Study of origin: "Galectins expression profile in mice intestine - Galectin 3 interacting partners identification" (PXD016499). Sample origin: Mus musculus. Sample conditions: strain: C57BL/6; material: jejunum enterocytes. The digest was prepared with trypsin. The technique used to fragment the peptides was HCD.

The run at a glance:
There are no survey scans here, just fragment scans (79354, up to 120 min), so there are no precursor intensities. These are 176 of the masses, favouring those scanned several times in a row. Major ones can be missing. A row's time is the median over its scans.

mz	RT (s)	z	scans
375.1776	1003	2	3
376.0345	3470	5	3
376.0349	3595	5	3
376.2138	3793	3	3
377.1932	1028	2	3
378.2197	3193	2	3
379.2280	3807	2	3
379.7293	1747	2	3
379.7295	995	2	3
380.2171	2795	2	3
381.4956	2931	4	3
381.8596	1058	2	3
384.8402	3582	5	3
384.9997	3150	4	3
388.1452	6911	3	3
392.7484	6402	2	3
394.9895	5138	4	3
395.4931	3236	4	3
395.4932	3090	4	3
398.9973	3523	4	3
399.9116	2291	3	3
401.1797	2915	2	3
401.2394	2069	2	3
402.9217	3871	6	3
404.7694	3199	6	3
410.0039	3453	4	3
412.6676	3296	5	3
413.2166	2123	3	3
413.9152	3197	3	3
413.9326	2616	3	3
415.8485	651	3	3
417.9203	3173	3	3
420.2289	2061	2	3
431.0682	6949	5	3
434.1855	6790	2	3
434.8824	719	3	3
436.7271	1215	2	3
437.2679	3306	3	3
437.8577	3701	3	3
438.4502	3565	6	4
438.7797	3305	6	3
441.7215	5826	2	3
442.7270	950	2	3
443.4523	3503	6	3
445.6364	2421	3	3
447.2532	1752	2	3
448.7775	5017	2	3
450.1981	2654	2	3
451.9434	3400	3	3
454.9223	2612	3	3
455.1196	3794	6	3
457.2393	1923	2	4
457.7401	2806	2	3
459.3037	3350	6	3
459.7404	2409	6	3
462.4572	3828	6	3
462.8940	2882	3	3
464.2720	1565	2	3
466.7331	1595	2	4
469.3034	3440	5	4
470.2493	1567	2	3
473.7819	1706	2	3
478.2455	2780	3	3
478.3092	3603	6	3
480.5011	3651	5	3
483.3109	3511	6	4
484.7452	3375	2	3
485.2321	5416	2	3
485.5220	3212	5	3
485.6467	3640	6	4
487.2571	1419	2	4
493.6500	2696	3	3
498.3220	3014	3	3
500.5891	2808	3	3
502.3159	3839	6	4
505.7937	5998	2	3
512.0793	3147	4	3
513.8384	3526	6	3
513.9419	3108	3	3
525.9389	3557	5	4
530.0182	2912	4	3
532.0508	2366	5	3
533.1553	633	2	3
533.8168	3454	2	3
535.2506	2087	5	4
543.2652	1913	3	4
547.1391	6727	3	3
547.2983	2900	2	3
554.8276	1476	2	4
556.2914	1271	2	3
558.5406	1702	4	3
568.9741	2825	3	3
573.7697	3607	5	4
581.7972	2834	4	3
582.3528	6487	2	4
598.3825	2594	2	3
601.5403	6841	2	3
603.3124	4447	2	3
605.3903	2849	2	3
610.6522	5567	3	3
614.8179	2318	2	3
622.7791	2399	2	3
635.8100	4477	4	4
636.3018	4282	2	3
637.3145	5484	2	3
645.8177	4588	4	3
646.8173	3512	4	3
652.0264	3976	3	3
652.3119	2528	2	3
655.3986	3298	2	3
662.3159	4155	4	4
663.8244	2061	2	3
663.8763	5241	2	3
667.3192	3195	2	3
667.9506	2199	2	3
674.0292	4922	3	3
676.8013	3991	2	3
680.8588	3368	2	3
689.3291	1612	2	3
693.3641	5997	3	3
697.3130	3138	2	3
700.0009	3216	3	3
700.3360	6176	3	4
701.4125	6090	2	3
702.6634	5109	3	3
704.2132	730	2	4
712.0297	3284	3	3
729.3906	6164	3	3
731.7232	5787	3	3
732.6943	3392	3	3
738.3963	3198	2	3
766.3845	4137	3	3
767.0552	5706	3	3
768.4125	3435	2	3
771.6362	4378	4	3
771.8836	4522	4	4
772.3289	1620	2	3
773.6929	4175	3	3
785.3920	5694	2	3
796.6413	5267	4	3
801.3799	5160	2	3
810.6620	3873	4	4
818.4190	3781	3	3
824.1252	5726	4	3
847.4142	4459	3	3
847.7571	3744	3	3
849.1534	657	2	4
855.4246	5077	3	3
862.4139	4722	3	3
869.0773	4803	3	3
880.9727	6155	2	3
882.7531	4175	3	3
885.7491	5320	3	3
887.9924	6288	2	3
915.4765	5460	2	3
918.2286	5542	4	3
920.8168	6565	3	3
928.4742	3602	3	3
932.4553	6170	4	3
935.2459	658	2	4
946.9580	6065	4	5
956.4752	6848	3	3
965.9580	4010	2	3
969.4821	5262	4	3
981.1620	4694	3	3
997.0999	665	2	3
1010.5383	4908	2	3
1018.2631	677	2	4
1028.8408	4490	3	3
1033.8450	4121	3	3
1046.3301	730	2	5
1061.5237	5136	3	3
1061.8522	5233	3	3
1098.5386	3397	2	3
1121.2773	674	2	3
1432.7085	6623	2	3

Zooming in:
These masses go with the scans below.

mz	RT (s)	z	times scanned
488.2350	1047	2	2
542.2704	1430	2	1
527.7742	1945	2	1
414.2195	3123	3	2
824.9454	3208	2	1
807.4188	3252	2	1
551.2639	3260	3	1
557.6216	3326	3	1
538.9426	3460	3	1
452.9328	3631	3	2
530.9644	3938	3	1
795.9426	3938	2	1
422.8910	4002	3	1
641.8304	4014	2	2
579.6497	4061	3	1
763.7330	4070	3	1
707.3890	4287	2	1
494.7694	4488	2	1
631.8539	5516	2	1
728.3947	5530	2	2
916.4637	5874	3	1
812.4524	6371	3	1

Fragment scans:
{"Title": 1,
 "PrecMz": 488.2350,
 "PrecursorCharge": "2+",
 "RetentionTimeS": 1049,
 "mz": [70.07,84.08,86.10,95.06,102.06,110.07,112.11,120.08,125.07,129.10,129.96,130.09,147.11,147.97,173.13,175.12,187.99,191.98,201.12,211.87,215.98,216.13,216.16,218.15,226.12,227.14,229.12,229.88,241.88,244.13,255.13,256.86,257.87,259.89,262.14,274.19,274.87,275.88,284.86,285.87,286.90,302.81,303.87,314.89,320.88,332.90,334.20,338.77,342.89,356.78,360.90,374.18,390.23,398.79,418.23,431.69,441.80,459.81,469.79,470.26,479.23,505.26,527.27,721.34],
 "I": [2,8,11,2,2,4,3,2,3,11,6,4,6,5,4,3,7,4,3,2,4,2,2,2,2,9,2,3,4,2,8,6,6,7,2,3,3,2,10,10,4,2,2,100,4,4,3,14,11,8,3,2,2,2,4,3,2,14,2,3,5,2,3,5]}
Fragment assignments: 147.11: y1 +K | 262.14: y2 +D | 505.26: y4 +DK | 721.34: y6 +SE | 255.13: b2 +[Delta:H(2)C(2)]-LD | 129.10: y1-H2O | 130.09: y1-NH3 | 244.13: y2-H2O | 112.11: a1 | 227.14: a2 | 479.23: parent-H2O++ | 84.08: immonium K-NH3 | 86.10: immonium L/I | 102.06: immonium E
Sequences that fit: {"[Delta:H(2)C(2)]-LDSEDKDK": "70%"}

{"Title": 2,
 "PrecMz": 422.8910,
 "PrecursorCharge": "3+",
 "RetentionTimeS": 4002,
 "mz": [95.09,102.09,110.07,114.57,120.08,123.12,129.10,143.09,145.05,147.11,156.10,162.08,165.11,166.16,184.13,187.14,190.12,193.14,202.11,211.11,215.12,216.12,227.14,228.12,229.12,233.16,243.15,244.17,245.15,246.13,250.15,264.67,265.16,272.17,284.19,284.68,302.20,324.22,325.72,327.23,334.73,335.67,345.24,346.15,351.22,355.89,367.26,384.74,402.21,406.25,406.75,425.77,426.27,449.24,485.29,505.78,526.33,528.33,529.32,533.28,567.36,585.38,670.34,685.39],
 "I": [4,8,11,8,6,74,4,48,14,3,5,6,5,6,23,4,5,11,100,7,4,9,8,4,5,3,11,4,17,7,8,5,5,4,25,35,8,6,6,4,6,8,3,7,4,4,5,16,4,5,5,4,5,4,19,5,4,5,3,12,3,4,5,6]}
Fragment assignments: 272.17: y2 +PR | 533.28: y4 +FN | 670.34: y5 +H | 335.67: y5++ | 449.24: y7++ +NL | 505.78: y8++ +L | 229.12: a2 | 110.07: immonium H | 120.08: immonium F
Sequences that fit: {"[Delta:H(2)C(2)]-ETLNLHFNPR": "30%"}

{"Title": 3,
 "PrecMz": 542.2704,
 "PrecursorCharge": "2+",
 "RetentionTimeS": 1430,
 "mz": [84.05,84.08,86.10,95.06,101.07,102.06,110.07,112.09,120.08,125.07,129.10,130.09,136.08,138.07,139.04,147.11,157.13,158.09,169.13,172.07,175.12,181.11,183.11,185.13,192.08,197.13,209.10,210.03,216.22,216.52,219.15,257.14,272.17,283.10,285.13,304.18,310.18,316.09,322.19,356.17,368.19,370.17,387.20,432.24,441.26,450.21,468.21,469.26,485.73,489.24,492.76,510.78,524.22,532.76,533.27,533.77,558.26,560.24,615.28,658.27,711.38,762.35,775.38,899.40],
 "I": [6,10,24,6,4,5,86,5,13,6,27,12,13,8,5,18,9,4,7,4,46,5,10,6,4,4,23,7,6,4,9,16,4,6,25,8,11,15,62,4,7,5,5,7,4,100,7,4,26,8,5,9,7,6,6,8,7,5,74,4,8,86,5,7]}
Fragment assignments: no assignments
Sequences that fit: unknown

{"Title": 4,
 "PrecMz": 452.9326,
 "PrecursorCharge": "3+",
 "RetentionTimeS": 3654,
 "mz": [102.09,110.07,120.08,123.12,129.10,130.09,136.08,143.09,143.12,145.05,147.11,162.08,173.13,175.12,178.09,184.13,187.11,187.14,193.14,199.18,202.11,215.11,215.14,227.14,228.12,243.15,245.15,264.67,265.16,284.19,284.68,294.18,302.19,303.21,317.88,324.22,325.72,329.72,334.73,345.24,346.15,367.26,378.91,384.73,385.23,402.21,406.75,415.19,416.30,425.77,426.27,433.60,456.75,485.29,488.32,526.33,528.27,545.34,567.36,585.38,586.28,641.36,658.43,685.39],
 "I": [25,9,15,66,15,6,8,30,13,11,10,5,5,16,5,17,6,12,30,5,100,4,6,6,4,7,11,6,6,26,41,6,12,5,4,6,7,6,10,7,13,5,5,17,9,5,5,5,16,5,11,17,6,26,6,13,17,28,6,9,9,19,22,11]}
Fragment assignments: 147.11: y1 +K | 416.30: y3 +RL | 545.34: y4 +E | 658.43: y5 +I | 329.72: y5++ | 129.10: y1-H2O | 130.09: y1-NH3
Sequences that fit: {"IAETLGNIERLK": "65%"}

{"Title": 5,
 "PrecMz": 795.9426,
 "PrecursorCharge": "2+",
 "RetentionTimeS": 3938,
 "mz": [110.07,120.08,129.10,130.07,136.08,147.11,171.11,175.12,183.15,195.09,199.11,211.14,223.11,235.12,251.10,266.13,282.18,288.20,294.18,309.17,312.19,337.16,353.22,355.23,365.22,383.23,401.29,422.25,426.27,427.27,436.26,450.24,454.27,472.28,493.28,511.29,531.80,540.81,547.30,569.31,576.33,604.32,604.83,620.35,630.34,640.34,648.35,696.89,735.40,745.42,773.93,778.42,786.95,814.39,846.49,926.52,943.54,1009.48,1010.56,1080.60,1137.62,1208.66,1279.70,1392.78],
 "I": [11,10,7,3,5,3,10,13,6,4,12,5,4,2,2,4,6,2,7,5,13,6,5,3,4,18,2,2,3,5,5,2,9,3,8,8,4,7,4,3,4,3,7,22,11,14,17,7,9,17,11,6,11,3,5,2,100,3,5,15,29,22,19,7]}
Fragment assignments: 175.12: y1 +R | 288.20: y2 +L | 401.29: y3 +L | 846.49: y7 | 943.54: y8 +P | 472.28: y8++ | 1080.60: y9 +H | 540.81: y9++ | 1137.62: y10 +G | 569.31: y10++ | 1208.66: y11 +A | 604.83: y11++ | 1279.70: y12 +A | 1392.78: y13 +I | 696.89: y13++ | 745.42: y14++ +P | 199.11: b2 +TP | 312.19: b3 +I | 383.23: b4 +A | 454.27: b5 +A | 511.29: b6 +G | 648.35: b7 +H | 531.80: y9-H2O++ | 294.18: b3-H2O | 365.22: b4-H2O | 436.26: b5-H2O | 493.28: b6-H2O | 630.34: b7-H2O | 171.11: a2 | 355.23: a4 | 426.27: a5 | 620.35: a7 | 183.15: internal PI-CO | 195.09: internal GH | 211.14: internal PI | 235.12: internal HP | 266.13: internal AGH | 282.18: internal PIA | 337.16: internal AAGH | 353.22: internal PIAA | 547.30: internal PIAAGH | 110.07: immonium H
Sequences that fit: {"TPIAAGHPSMNLLLR": "99%"}

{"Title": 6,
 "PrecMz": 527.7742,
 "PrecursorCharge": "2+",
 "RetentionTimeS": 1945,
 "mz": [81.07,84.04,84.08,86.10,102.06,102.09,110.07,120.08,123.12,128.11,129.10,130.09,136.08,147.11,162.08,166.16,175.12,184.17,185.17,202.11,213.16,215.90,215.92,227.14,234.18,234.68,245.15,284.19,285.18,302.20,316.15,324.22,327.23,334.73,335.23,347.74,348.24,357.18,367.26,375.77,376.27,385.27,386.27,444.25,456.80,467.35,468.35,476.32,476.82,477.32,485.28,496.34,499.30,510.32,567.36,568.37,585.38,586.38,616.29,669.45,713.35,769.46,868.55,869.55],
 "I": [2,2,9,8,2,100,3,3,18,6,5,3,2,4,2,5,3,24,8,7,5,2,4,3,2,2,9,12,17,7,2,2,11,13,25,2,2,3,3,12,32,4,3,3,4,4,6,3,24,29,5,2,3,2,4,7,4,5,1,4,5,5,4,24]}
Fragment assignments: no assignments
Sequences that fit: unassigned

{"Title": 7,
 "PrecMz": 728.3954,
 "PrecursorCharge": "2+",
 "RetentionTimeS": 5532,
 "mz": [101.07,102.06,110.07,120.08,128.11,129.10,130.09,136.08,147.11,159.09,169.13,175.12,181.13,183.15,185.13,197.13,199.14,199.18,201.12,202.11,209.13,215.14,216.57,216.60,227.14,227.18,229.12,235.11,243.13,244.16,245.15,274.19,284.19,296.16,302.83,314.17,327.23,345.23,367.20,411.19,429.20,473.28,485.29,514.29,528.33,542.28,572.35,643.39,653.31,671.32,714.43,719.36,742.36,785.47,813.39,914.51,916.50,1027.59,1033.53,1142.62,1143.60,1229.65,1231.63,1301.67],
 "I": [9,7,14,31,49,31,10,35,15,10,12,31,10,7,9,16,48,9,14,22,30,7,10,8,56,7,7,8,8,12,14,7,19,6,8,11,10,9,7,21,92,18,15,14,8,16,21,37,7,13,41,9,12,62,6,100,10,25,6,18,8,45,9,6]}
Fragment assignments: 175.12: y1 +R | 274.19: y2 +V | 345.23: y3 +A | 473.28: y4 +Q | 572.35: y5 +V | 643.39: y6 +A | 714.43: y7 +A | 785.47: y8 +A | 914.51: y9 +E | 1027.59: y10 +I | 1142.62: y11 +D | 1229.65: y12 +S | 227.14: b2 +[Acetyl]-LA | 314.17: b3 +S | 429.20: b4 +D | 542.28: b5 +I | 671.32: b6 +E | 742.36: b7 +A | 813.39: b8 +A | 209.13: b2-H2O | 296.16: b3-H2O | 411.19: b4-H2O | 653.31: b6-H2O | 128.11: a1 | 199.14: a2 | 514.29: a5 | 201.12: internal DI-CO | 215.14: internal IE-CO | 229.12: internal DI | 243.13: internal IE | 101.07: immonium Q | 102.06: immonium E
Sequences that fit: {"[Acetyl]-LASDIEAAAVQAVR": "80%"}

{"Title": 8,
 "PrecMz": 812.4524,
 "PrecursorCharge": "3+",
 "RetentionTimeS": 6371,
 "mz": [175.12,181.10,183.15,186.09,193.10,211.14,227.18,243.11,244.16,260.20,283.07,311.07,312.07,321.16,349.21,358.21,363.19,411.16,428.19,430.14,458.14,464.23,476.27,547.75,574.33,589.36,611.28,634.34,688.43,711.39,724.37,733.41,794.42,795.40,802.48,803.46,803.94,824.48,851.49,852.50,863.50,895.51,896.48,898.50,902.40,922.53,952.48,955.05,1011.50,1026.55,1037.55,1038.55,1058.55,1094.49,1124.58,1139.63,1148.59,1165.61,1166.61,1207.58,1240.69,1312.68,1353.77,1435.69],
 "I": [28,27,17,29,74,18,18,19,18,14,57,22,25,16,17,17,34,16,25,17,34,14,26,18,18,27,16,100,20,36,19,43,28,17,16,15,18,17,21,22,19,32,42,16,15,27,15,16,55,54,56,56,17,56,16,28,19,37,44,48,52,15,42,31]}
Fragment assignments: 175.12: y1 +R | 574.33: y6 | 711.39: y7 +H | 824.48: y8 +I | 895.51: y9 +A | 1026.55: y10 +M | 1139.63: y11 +I | 1240.69: y12 +T | 1353.77: y13 +L | 955.05: y18++ | 186.09: b2 +NA | 243.11: b3 +G | 428.19: b5 +NA | 1037.55: b21-NH3++
Sequences that fit: {"NAGNAVLLETVLTIMAIHSAAGLR": "99%"}

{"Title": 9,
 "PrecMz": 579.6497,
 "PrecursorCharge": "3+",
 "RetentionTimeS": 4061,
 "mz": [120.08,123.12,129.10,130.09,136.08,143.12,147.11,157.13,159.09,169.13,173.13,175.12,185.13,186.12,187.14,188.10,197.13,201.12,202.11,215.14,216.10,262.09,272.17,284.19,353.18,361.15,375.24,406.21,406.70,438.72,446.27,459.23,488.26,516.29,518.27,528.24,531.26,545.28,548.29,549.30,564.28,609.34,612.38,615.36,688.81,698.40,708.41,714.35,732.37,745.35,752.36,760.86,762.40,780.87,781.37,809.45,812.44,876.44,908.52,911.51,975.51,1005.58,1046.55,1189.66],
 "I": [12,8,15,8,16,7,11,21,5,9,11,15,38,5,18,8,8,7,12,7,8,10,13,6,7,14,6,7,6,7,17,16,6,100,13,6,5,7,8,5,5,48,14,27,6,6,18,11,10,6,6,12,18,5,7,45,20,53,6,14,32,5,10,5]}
Fragment assignments: 175.12: y1 +R | 375.24: y3 +SI | 446.27: y4 +A | 609.34: y5 +Y | 708.41: y6 +V | 809.45: y7 +T | 908.52: y8 +V | 1005.58: y9 +P | 1189.66: y11 +PS | 216.10: b2 +NT | 548.29: b5 +GKF | 732.37: b7 +PS | 531.26: b5-NH3 | 714.35: b7-H2O | 406.21: b8-H2O++ | 406.70: b8-NH3++ | 188.10: a2 | 120.08: immonium F | 136.08: immonium Y
Sequences that fit: {"NTGKFPSPVTVYASIR": "99%"}

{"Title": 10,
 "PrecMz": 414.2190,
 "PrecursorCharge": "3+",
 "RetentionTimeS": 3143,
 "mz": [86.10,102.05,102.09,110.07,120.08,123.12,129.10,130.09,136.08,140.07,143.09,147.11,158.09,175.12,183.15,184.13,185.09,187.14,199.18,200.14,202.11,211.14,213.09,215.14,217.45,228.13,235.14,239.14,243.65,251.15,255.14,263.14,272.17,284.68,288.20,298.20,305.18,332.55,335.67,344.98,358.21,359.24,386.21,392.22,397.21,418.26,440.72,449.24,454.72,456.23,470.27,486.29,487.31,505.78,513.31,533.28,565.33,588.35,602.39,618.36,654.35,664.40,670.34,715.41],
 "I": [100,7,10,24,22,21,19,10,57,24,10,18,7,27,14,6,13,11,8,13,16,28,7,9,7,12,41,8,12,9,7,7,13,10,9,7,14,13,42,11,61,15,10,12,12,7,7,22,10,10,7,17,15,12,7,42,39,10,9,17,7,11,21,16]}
Fragment assignments: 175.12: y1 +R | 272.17: y2 +P | 386.21: y3 +N | 533.28: y4 +F | 670.34: y5 +H | 335.67: y5++ | 392.22: y6++ +L | 449.24: y7++ +N | 505.78: y8++ +L | 158.09: y1-NH3 | 255.14: y2-NH3 | 440.72: y7-NH3++ | 213.09: b2-H2O | 102.05: a1 | 86.10: immonium L/I | 110.07: immonium H | 120.08: immonium F
Sequences that fit: {"ETLNLHFNPR": "99%"}

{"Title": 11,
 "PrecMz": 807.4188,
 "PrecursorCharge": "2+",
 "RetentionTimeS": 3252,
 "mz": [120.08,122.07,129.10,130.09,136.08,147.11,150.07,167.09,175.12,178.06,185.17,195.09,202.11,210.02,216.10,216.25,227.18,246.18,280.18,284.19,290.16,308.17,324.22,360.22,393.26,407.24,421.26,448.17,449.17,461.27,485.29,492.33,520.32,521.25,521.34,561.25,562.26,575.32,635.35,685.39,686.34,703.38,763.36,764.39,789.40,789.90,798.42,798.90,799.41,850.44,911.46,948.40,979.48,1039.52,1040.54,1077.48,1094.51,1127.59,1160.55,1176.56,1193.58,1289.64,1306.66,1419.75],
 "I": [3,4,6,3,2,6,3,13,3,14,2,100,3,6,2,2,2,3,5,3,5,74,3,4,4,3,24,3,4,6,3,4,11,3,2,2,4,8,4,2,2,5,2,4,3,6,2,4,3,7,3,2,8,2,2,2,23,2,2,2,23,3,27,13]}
Fragment assignments: 147.11: y1 +K | 246.18: y2 +V | 360.22: y3 +N | 461.27: y4 +T | 575.32: y5 +N | 703.38: y6 +Q | 850.44: y7 +F | 979.48: y8 +E | 1094.51: y9 +D | 1193.58: y10 +V | 1306.66: y11 +L | 1419.75: y12 +I | 195.09: b2 +GH | 308.17: b3 +I | 421.26: b4 +L | 520.32: b5 +V | 635.35: b6 +D | 764.39: b7 +E | 911.46: b8 +F | 1039.52: b9 +Q | 129.10: y1-H2O | 130.09: y1-NH3 | 1077.48: y9-NH3 | 1289.64: y11-NH3 | 290.16: b3-H2O | 167.09: a2 | 280.18: a3 | 393.26: a4 | 492.33: a5 | 798.42: parent-H2O++ | 798.90: parent-NH3++ | 216.10: internal NT | 227.18: internal IL | 120.08: immonium F
Sequences that fit: {"GHILVDEFQNTNVK": "99%"}

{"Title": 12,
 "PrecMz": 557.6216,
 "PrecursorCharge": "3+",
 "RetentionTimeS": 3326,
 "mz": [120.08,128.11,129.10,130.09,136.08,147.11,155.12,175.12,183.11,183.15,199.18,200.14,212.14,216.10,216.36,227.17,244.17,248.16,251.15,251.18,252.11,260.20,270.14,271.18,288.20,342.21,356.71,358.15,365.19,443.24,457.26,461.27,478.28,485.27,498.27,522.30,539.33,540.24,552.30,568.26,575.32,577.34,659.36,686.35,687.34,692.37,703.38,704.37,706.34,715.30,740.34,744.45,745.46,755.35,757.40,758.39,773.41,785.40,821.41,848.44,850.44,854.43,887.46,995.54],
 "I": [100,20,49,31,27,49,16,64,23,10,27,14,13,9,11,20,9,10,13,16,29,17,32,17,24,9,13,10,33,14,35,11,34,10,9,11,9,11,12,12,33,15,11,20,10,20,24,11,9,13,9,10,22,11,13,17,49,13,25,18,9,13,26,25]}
Against scan 11, the neutral mass is about 57.02 Da heavier. Shared peaks include scan 11's y1, y4, y5, y6 and y7. Moved by the same mass: that scan's b2 to 252.11, b3 to 365.19, b4 to 478.28, b5 to 577.34, b6 to 692.37.
Fragment assignments: 147.11: y1 +K | 461.27: y4 +TNV | 575.32: y5 +N | 703.38: y6 +Q | 850.44: y7 +F | 252.11: b2 +[Carbamidomethyl]-GH | 365.19: b3 +I | 478.28: b4 +L | 577.34: b5 +V | 692.37: b6 +D | 821.41: b7 +E | 129.10: y1-H2O | 130.09: y1-NH3 | 342.21: y3-H2O | 686.35: y6-NH3 | 120.08: immonium F
Sequences that fit: {"[Carbamidomethyl]-GHILVDEFQNTNVK": "55%", "GH[Carbamidomethyl]ILVDEFQNTNVK": "15%"}
Localization is not certain.

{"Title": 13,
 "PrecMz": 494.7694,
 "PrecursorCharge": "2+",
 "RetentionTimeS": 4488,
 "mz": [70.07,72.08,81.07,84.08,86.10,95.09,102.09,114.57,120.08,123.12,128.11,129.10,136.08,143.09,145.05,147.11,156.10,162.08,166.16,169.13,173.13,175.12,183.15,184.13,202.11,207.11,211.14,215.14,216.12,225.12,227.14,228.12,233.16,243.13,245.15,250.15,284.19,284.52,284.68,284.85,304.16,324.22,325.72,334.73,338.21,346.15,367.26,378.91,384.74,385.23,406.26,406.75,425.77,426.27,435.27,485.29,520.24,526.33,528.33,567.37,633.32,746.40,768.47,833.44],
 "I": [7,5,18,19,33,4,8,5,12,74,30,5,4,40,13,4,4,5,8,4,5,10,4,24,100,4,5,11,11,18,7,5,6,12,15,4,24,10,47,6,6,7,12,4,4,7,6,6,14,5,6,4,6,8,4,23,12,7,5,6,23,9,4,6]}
Fragment assignments: 175.12: y1 +R | 304.16: y2 +E | 520.24: y4 +SE | 633.32: y5 +L | 746.40: y6 +I | 833.44: y7 +S | 156.10: b1 +[Acetyl]-L | 243.13: b2 +S | 225.12: b2-H2O | 338.21: b3-H2O | 128.11: a1 | 215.14: a2 | 86.10: immonium L/I
Sequences that fit: {"[Acetyl]-LSILSEER": "85%"}

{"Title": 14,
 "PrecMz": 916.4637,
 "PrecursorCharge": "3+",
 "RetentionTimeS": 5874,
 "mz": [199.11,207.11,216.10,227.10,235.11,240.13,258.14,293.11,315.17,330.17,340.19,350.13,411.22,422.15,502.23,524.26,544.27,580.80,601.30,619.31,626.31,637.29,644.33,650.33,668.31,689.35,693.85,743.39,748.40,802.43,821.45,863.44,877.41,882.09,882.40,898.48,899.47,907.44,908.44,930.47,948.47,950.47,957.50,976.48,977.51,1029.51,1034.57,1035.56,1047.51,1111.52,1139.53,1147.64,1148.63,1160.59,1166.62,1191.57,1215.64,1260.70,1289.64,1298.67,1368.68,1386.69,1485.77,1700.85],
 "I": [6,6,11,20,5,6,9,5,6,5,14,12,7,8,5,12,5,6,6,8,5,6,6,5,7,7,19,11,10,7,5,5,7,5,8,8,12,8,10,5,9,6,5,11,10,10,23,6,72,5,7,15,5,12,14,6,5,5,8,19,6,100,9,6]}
Fragment assignments: 411.22: y3 +YTK | 748.40: y6 +THV | 863.44: y7 +D | 950.47: y8 +S | 1047.51: y9 +P | 524.26: y9++ | 1160.59: y10 +L | 580.80: y10++ | 1289.64: y11 +E | 1386.69: y12 +P | 693.85: y12++ | 1485.77: y13 +V | 743.39: y13++ | 258.14: b3 +GLS | 619.31: b6 +FDV | 948.47: b9 +SLE | 1700.85: b16 | 1368.68: y12-H2O | 240.13: b3-H2O | 502.23: b5-H2O | 601.30: b6-H2O | 930.47: b9-H2O | 1029.51: b10-H2O | 199.11: internal PE-CO | 207.11: internal SF-CO | 216.10: internal SQ | 227.10: internal PE | 235.11: internal SF | 315.17: internal VSQ | 330.17: internal SLE | 340.19: internal PEL | 350.13: internal SFD | 637.29: internal PSDTHV
Sequences that fit: {"GLSFDVSLEVSQVPELPSDTHVYTK": "99%"}

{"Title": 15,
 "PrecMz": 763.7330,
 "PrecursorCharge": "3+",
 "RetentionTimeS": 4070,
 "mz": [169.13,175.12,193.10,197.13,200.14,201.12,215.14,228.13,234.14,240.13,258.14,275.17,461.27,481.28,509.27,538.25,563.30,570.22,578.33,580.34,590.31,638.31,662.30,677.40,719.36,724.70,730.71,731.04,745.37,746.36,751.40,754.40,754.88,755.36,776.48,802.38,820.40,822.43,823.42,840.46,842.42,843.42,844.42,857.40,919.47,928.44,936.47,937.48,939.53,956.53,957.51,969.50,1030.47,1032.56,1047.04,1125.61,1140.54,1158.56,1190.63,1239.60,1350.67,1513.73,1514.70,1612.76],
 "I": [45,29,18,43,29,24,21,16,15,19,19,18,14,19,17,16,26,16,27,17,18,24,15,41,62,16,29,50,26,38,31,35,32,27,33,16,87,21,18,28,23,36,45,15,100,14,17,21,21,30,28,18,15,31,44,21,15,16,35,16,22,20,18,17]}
Fragment assignments: 461.27: y4 | 590.31: y5 +E | 719.36: y6 +E | 820.40: y7 +T | 919.47: y8 +V | 1032.56: y9 +I | 1190.63: y11 +GT | 1350.67: y12 +C[Carbamidomethyl] | 1513.73: y13 +Y | 1612.76: y14 +V | 1047.04: y19++ | 730.71: y20+++ +P | 197.13: b2 +VP | 578.33: b6 | 677.40: b7 +V | 776.48: b8 +V | 939.53: b9 +Y | 258.14: y2-H2O | 1239.60: b12-H2O | 169.13: a2 | 201.12: internal VT | 215.14: internal TI | 481.28: internal PNGLV | 580.34: internal PNGLVV | 731.04: y20+++ isotope
Sequences that fit: {"VPPNGLVVYC[Carbamidomethyl]GTIVTEEGKEK": "99%"}

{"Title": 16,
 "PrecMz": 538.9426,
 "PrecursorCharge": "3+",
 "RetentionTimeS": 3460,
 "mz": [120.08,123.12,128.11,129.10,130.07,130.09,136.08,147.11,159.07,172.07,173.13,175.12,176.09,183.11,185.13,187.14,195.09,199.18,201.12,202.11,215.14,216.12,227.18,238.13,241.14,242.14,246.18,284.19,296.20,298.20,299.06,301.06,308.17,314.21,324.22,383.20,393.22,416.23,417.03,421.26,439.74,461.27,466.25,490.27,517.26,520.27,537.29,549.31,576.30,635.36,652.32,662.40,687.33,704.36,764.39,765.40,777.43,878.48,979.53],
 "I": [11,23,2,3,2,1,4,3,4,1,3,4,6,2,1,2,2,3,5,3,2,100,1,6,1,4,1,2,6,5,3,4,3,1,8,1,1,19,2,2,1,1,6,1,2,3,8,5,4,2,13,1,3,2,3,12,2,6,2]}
Relative to scan 11, this peptide measures about 0.98 Da heavier. Recurring here: that scan's b2, b3, b4, b6, b7, y1, y2 and y4. Moved by the same mass: scan 11's y5 to 576.30, y6 to 704.36.
Fragment assignments: 147.11: y1 +K | 246.18: y2 +V | 461.27: y4 +TN | 576.30: y5 +N[Deamidated] | 704.36: y6 +Q | 195.09: b2 +GH | 308.17: b3 +I | 421.26: b4 +L | 635.36: b6 +VD | 764.39: b7 +E | 520.27: b9++ +FQ | 129.10: y1-H2O | 130.09: y1-NH3 | 687.33: y6-NH3 | 120.08: immonium F
Sequences that fit: {"GHILVDEFQN[Deamidated]TNVK": "85%", "GHILVDEFQNTN[Deamidated]VK": "5%"}
Localization is not certain.

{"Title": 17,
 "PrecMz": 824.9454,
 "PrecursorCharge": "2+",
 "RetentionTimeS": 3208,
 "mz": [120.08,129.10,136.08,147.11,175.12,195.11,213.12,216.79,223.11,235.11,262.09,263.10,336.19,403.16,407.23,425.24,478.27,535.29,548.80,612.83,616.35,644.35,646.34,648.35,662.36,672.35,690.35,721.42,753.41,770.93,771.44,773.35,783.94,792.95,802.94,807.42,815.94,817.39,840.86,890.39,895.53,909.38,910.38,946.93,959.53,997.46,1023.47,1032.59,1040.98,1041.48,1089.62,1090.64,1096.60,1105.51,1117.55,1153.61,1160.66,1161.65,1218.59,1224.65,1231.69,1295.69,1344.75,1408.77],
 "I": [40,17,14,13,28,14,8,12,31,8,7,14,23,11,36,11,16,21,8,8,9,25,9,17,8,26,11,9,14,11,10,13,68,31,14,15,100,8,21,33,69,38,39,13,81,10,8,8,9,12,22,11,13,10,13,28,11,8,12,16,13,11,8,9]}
Fragment assignments: 175.12: y1 +R | 959.53: y8 | 1096.60: y9 +H | 548.80: y9++ | 1153.61: y10 +G | 1224.65: y11 +A | 612.83: y11++ | 1295.69: y12 +A | 648.35: y12++ | 1408.77: y13 +I | 753.41: y14++ +P | 425.24: b4 | 690.35: b7 +AGH | 895.53: y8-CH4SO | 1032.59: y9-CH4SO | 1089.62: y10-CH4SO | 1160.66: y11-CH4SO | 1231.69: y12-CH4SO | 616.35: y12-CH4SO++ | 721.42: y14-CH4SO++ | 223.11: b2-H2O | 336.19: b3-H2O | 407.23: b4-H2O | 478.27: b5-H2O | 535.29: b6-H2O | 672.35: b7-H2O | 213.12: a2 | 662.36: a7 | 792.95: parent-CH4SO++ | 815.94: parent-H2O++ | 262.09: internal M[Oxidation]N
Sequences that fit: {"[Acetyl]-TPIAAGHPSM[Oxidation]NLLLR": "60%"}

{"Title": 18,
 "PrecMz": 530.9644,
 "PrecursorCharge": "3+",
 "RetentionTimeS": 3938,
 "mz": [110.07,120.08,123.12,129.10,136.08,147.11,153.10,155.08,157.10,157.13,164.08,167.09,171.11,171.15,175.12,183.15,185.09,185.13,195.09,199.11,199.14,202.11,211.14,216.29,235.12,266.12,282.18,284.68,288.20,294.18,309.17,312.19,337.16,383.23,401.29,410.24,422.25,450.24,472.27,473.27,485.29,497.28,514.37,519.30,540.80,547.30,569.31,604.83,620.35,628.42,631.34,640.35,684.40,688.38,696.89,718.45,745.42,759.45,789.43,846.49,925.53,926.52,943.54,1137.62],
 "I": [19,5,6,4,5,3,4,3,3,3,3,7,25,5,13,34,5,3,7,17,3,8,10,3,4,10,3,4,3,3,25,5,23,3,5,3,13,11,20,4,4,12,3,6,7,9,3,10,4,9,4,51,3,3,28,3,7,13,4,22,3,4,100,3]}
The same neutral mass as scan 5, in a different charge state and at about the same time. Shared peaks include that scan's y8, y8++, y9++, y10, y10++, y11++, y13++ and y14++.
Fragment assignments: 175.12: y1 +R | 288.20: y2 +L | 401.29: y3 +L | 514.37: y4 +L | 628.42: y5 +N | 759.45: y6 +M | 846.49: y7 +S | 943.54: y8 +P | 472.27: y8++ | 540.80: y9++ +H | 1137.62: y10 +G | 569.31: y10++ | 604.83: y11++ +A | 640.35: y12++ +A | 696.89: y13++ +I | 745.42: y14++ +P | 497.28: y14+++ | 199.11: b2 +TP | 312.19: b3 +I | 383.23: b4 +A | 925.53: y8-H2O | 631.34: y12-H2O++ | 688.38: y13-NH3++ | 294.18: b3-H2O | 171.11: a2 | 157.10: internal PS-CO | 157.13: internal IA-CO | 167.09: internal GH-CO | 183.15: internal PI-CO | 185.09: internal PS | 185.13: internal IA | 195.09: internal GH | 211.14: internal PI | 235.12: internal HP | 266.12: internal AGH | 282.18: internal PIA | 337.16: internal AAGH | 410.24: internal PIAAG | 547.30: internal PIAAGH | 110.07: immonium H
Sequences that fit: {"TPIAAGHPSMNLLLR": "99%"}

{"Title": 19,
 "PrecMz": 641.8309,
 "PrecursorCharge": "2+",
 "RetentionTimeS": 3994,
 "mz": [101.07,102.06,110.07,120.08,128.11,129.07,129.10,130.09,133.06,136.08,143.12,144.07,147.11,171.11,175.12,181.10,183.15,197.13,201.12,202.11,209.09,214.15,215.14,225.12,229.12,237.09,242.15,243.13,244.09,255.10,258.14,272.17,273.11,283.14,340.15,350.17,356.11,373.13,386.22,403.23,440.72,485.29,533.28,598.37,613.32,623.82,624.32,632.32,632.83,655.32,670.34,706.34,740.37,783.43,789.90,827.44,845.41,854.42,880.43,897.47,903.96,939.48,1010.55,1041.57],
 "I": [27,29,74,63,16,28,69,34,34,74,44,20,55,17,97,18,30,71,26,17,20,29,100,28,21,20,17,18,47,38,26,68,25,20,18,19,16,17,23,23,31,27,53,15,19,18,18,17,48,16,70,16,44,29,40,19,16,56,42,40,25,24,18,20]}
Against scan 10, the neutral mass is about 42.01 Da heavier. The peaks in common include that scan's y1, y2, y3, y4 and y5.
Fragment assignments: 175.12: y1 +R | 272.17: y2 +P | 386.22: y3 +N | 533.28: y4 +F | 670.34: y5 +H | 783.43: y6 +L | 897.47: y7 +N | 1010.55: y8 +L | 273.11: b2 +[Acetyl]-ET | 613.32: b5 +LNL | 255.10: b2-H2O | 880.43: b7-NH3 | 440.72: b7-NH3++ | 144.07: a1 | 632.83: parent-H2O++ | 102.06: immonium E | 110.07: immonium H | 120.08: immonium F
Sequences that fit: {"[Acetyl]-ETLNLHFNPR": "75%"}

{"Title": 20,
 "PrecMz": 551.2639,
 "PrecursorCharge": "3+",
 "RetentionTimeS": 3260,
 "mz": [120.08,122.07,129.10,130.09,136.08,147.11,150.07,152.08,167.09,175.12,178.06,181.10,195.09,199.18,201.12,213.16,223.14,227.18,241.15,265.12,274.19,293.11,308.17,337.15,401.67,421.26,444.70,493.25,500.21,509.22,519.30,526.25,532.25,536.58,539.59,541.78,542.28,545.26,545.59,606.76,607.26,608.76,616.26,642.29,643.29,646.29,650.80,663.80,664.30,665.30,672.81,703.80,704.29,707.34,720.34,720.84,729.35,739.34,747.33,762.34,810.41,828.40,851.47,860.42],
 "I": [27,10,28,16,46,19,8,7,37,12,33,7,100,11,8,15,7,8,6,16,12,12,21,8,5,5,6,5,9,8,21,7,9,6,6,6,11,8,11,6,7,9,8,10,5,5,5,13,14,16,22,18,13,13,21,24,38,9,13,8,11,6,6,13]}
Relative to scan 11, this peptide measures about 37.95 Da heavier. Shared peaks include scan 11's b2, b3, b4 and y1.
Fragment assignments: 147.11: y1 +K | 509.22: y8++ | 616.26: y10++ +VD | 672.81: y11++ +L | 729.35: y12++ +I | 195.09: b2 +GH | 308.17: b3 +I | 421.26: b4 +L | 401.67: b7++ +VDE[Cation:Ca] | 703.80: b12++ | 129.10: y1-H2O | 130.09: y1-NH3 | 500.21: y8-H2O++ | 607.26: y10-H2O++ | 663.80: y11-H2O++ | 664.30: y11-NH3++ | 720.34: y12-H2O++ | 720.84: y12-NH3++ | 167.09: a2 | 545.26: parent-H2O+++ | 545.59: parent-NH3+++ | 199.18: internal IL-CO | 213.16: internal LV | 227.18: internal IL | 120.08: immonium F
Sequences that fit: {"GHILVDEFQNTNVK, carrying a calcium ion in place of two protons (+37.947 Da) at an undetermined site": "90%"}

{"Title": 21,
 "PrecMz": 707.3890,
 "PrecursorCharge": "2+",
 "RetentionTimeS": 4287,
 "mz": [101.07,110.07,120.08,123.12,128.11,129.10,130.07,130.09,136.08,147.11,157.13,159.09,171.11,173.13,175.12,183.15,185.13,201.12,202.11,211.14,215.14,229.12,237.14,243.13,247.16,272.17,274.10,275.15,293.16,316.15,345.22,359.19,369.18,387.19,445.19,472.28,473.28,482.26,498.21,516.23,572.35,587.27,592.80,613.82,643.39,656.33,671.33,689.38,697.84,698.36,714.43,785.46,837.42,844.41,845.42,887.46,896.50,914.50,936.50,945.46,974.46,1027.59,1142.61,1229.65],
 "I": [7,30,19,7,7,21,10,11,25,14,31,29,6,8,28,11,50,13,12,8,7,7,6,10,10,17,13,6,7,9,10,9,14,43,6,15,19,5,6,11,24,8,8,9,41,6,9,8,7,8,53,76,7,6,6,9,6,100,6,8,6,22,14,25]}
Fragment assignments: 175.12: y1 +R | 345.22: y3 +AV | 473.28: y4 +Q | 572.35: y5 +V | 643.39: y6 +A | 714.43: y7 +A | 785.46: y8 +A | 914.50: y9 +E | 1027.59: y10 +I | 1142.61: y11 +D | 1229.65: y12 +S | 185.13: b2 +LA | 387.19: b4 +SD | 369.18: b4-H2O | 482.26: b5-H2O | 157.13: a2 | 359.19: a4 | 171.11: internal AV | 201.12: internal DI-CO | 215.14: internal IE-CO | 229.12: internal DI | 243.13: internal IE | 274.10: internal ASD | 316.15: internal SDI | 445.19: internal SDIE | 101.07: immonium Q
Sequences that fit: {"LASDIEAAAVQAVR": "99%"}

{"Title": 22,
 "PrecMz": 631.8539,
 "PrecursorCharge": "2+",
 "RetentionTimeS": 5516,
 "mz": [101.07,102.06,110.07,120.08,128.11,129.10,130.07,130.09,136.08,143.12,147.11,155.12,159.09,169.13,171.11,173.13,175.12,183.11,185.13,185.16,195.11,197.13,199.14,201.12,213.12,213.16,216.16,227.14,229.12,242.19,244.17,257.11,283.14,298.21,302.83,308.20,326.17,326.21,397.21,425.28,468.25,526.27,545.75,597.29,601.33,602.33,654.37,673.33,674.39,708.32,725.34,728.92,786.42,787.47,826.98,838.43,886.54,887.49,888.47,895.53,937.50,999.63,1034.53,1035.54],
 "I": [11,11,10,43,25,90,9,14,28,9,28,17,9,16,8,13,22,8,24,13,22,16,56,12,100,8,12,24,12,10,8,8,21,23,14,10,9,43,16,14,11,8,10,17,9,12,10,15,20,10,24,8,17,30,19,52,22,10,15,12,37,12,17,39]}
Fragment assignments: 147.11: y1 +K | 397.21: y3 +SY | 468.25: y4 +A | 597.29: y5 +E | 725.34: y6 +Q | 838.43: y7 +L | 937.50: y8 +V | 213.12: b2 +[Acetyl]-LG | 326.21: b3 +I | 425.28: b4 +V | 129.10: y1-H2O | 130.09: y1-NH3 | 708.32: y6-NH3 | 195.11: b2-H2O | 308.20: b3-H2O | 128.11: a1 | 185.13: a2 | 298.21: a3 | 101.07: immonium Q | 102.06: immonium E | 136.08: immonium Y
Sequences that fit: {"[Acetyl]-LGIVLQEASYK": "85%"}

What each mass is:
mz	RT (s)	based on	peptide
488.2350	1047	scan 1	[Delta:H(2)C(2)]-LDSEDKDK (uncertain)
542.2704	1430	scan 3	unassigned
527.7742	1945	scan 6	unassigned
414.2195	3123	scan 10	ETLNLHFNPR
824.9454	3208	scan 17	[Acetyl]-TPIAAGHPSM[Oxidation]NLLLR (uncertain)
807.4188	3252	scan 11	GHILVDEFQNTNVK
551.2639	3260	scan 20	GHILVDEFQNTNVK with a calcium ion in place of two protons (+37.947 Da) (unlocalised)
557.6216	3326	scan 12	[Carbamidomethyl]-GHILVDEFQNTNVK (uncertain)
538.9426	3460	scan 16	GHILVDEFQN[Deamidated]TNVK (site uncertain)
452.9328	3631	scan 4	IAETLGNIERLK (uncertain)
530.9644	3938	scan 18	TPIAAGHPSMNLLLR
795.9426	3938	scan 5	TPIAAGHPSMNLLLR
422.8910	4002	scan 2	[Delta:H(2)C(2)]-ETLNLHFNPR (only a guess)
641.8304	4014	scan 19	[Acetyl]-ETLNLHFNPR (uncertain)
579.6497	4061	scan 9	NTGKFPSPVTVYASIR
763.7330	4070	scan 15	VPPNGLVVYC[Carbamidomethyl]GTIVTEEGKEK
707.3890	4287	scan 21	LASDIEAAAVQAVR
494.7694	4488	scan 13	[Acetyl]-LSILSEER
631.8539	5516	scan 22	[Acetyl]-LGIVLQEASYK
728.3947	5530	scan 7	[Acetyl]-LASDIEAAAVQAVR (uncertain)
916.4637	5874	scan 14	GLSFDVSLEVSQVPELPSDTHVYTK
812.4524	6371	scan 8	NAGNAVLLETVLTIMAIHSAAGLR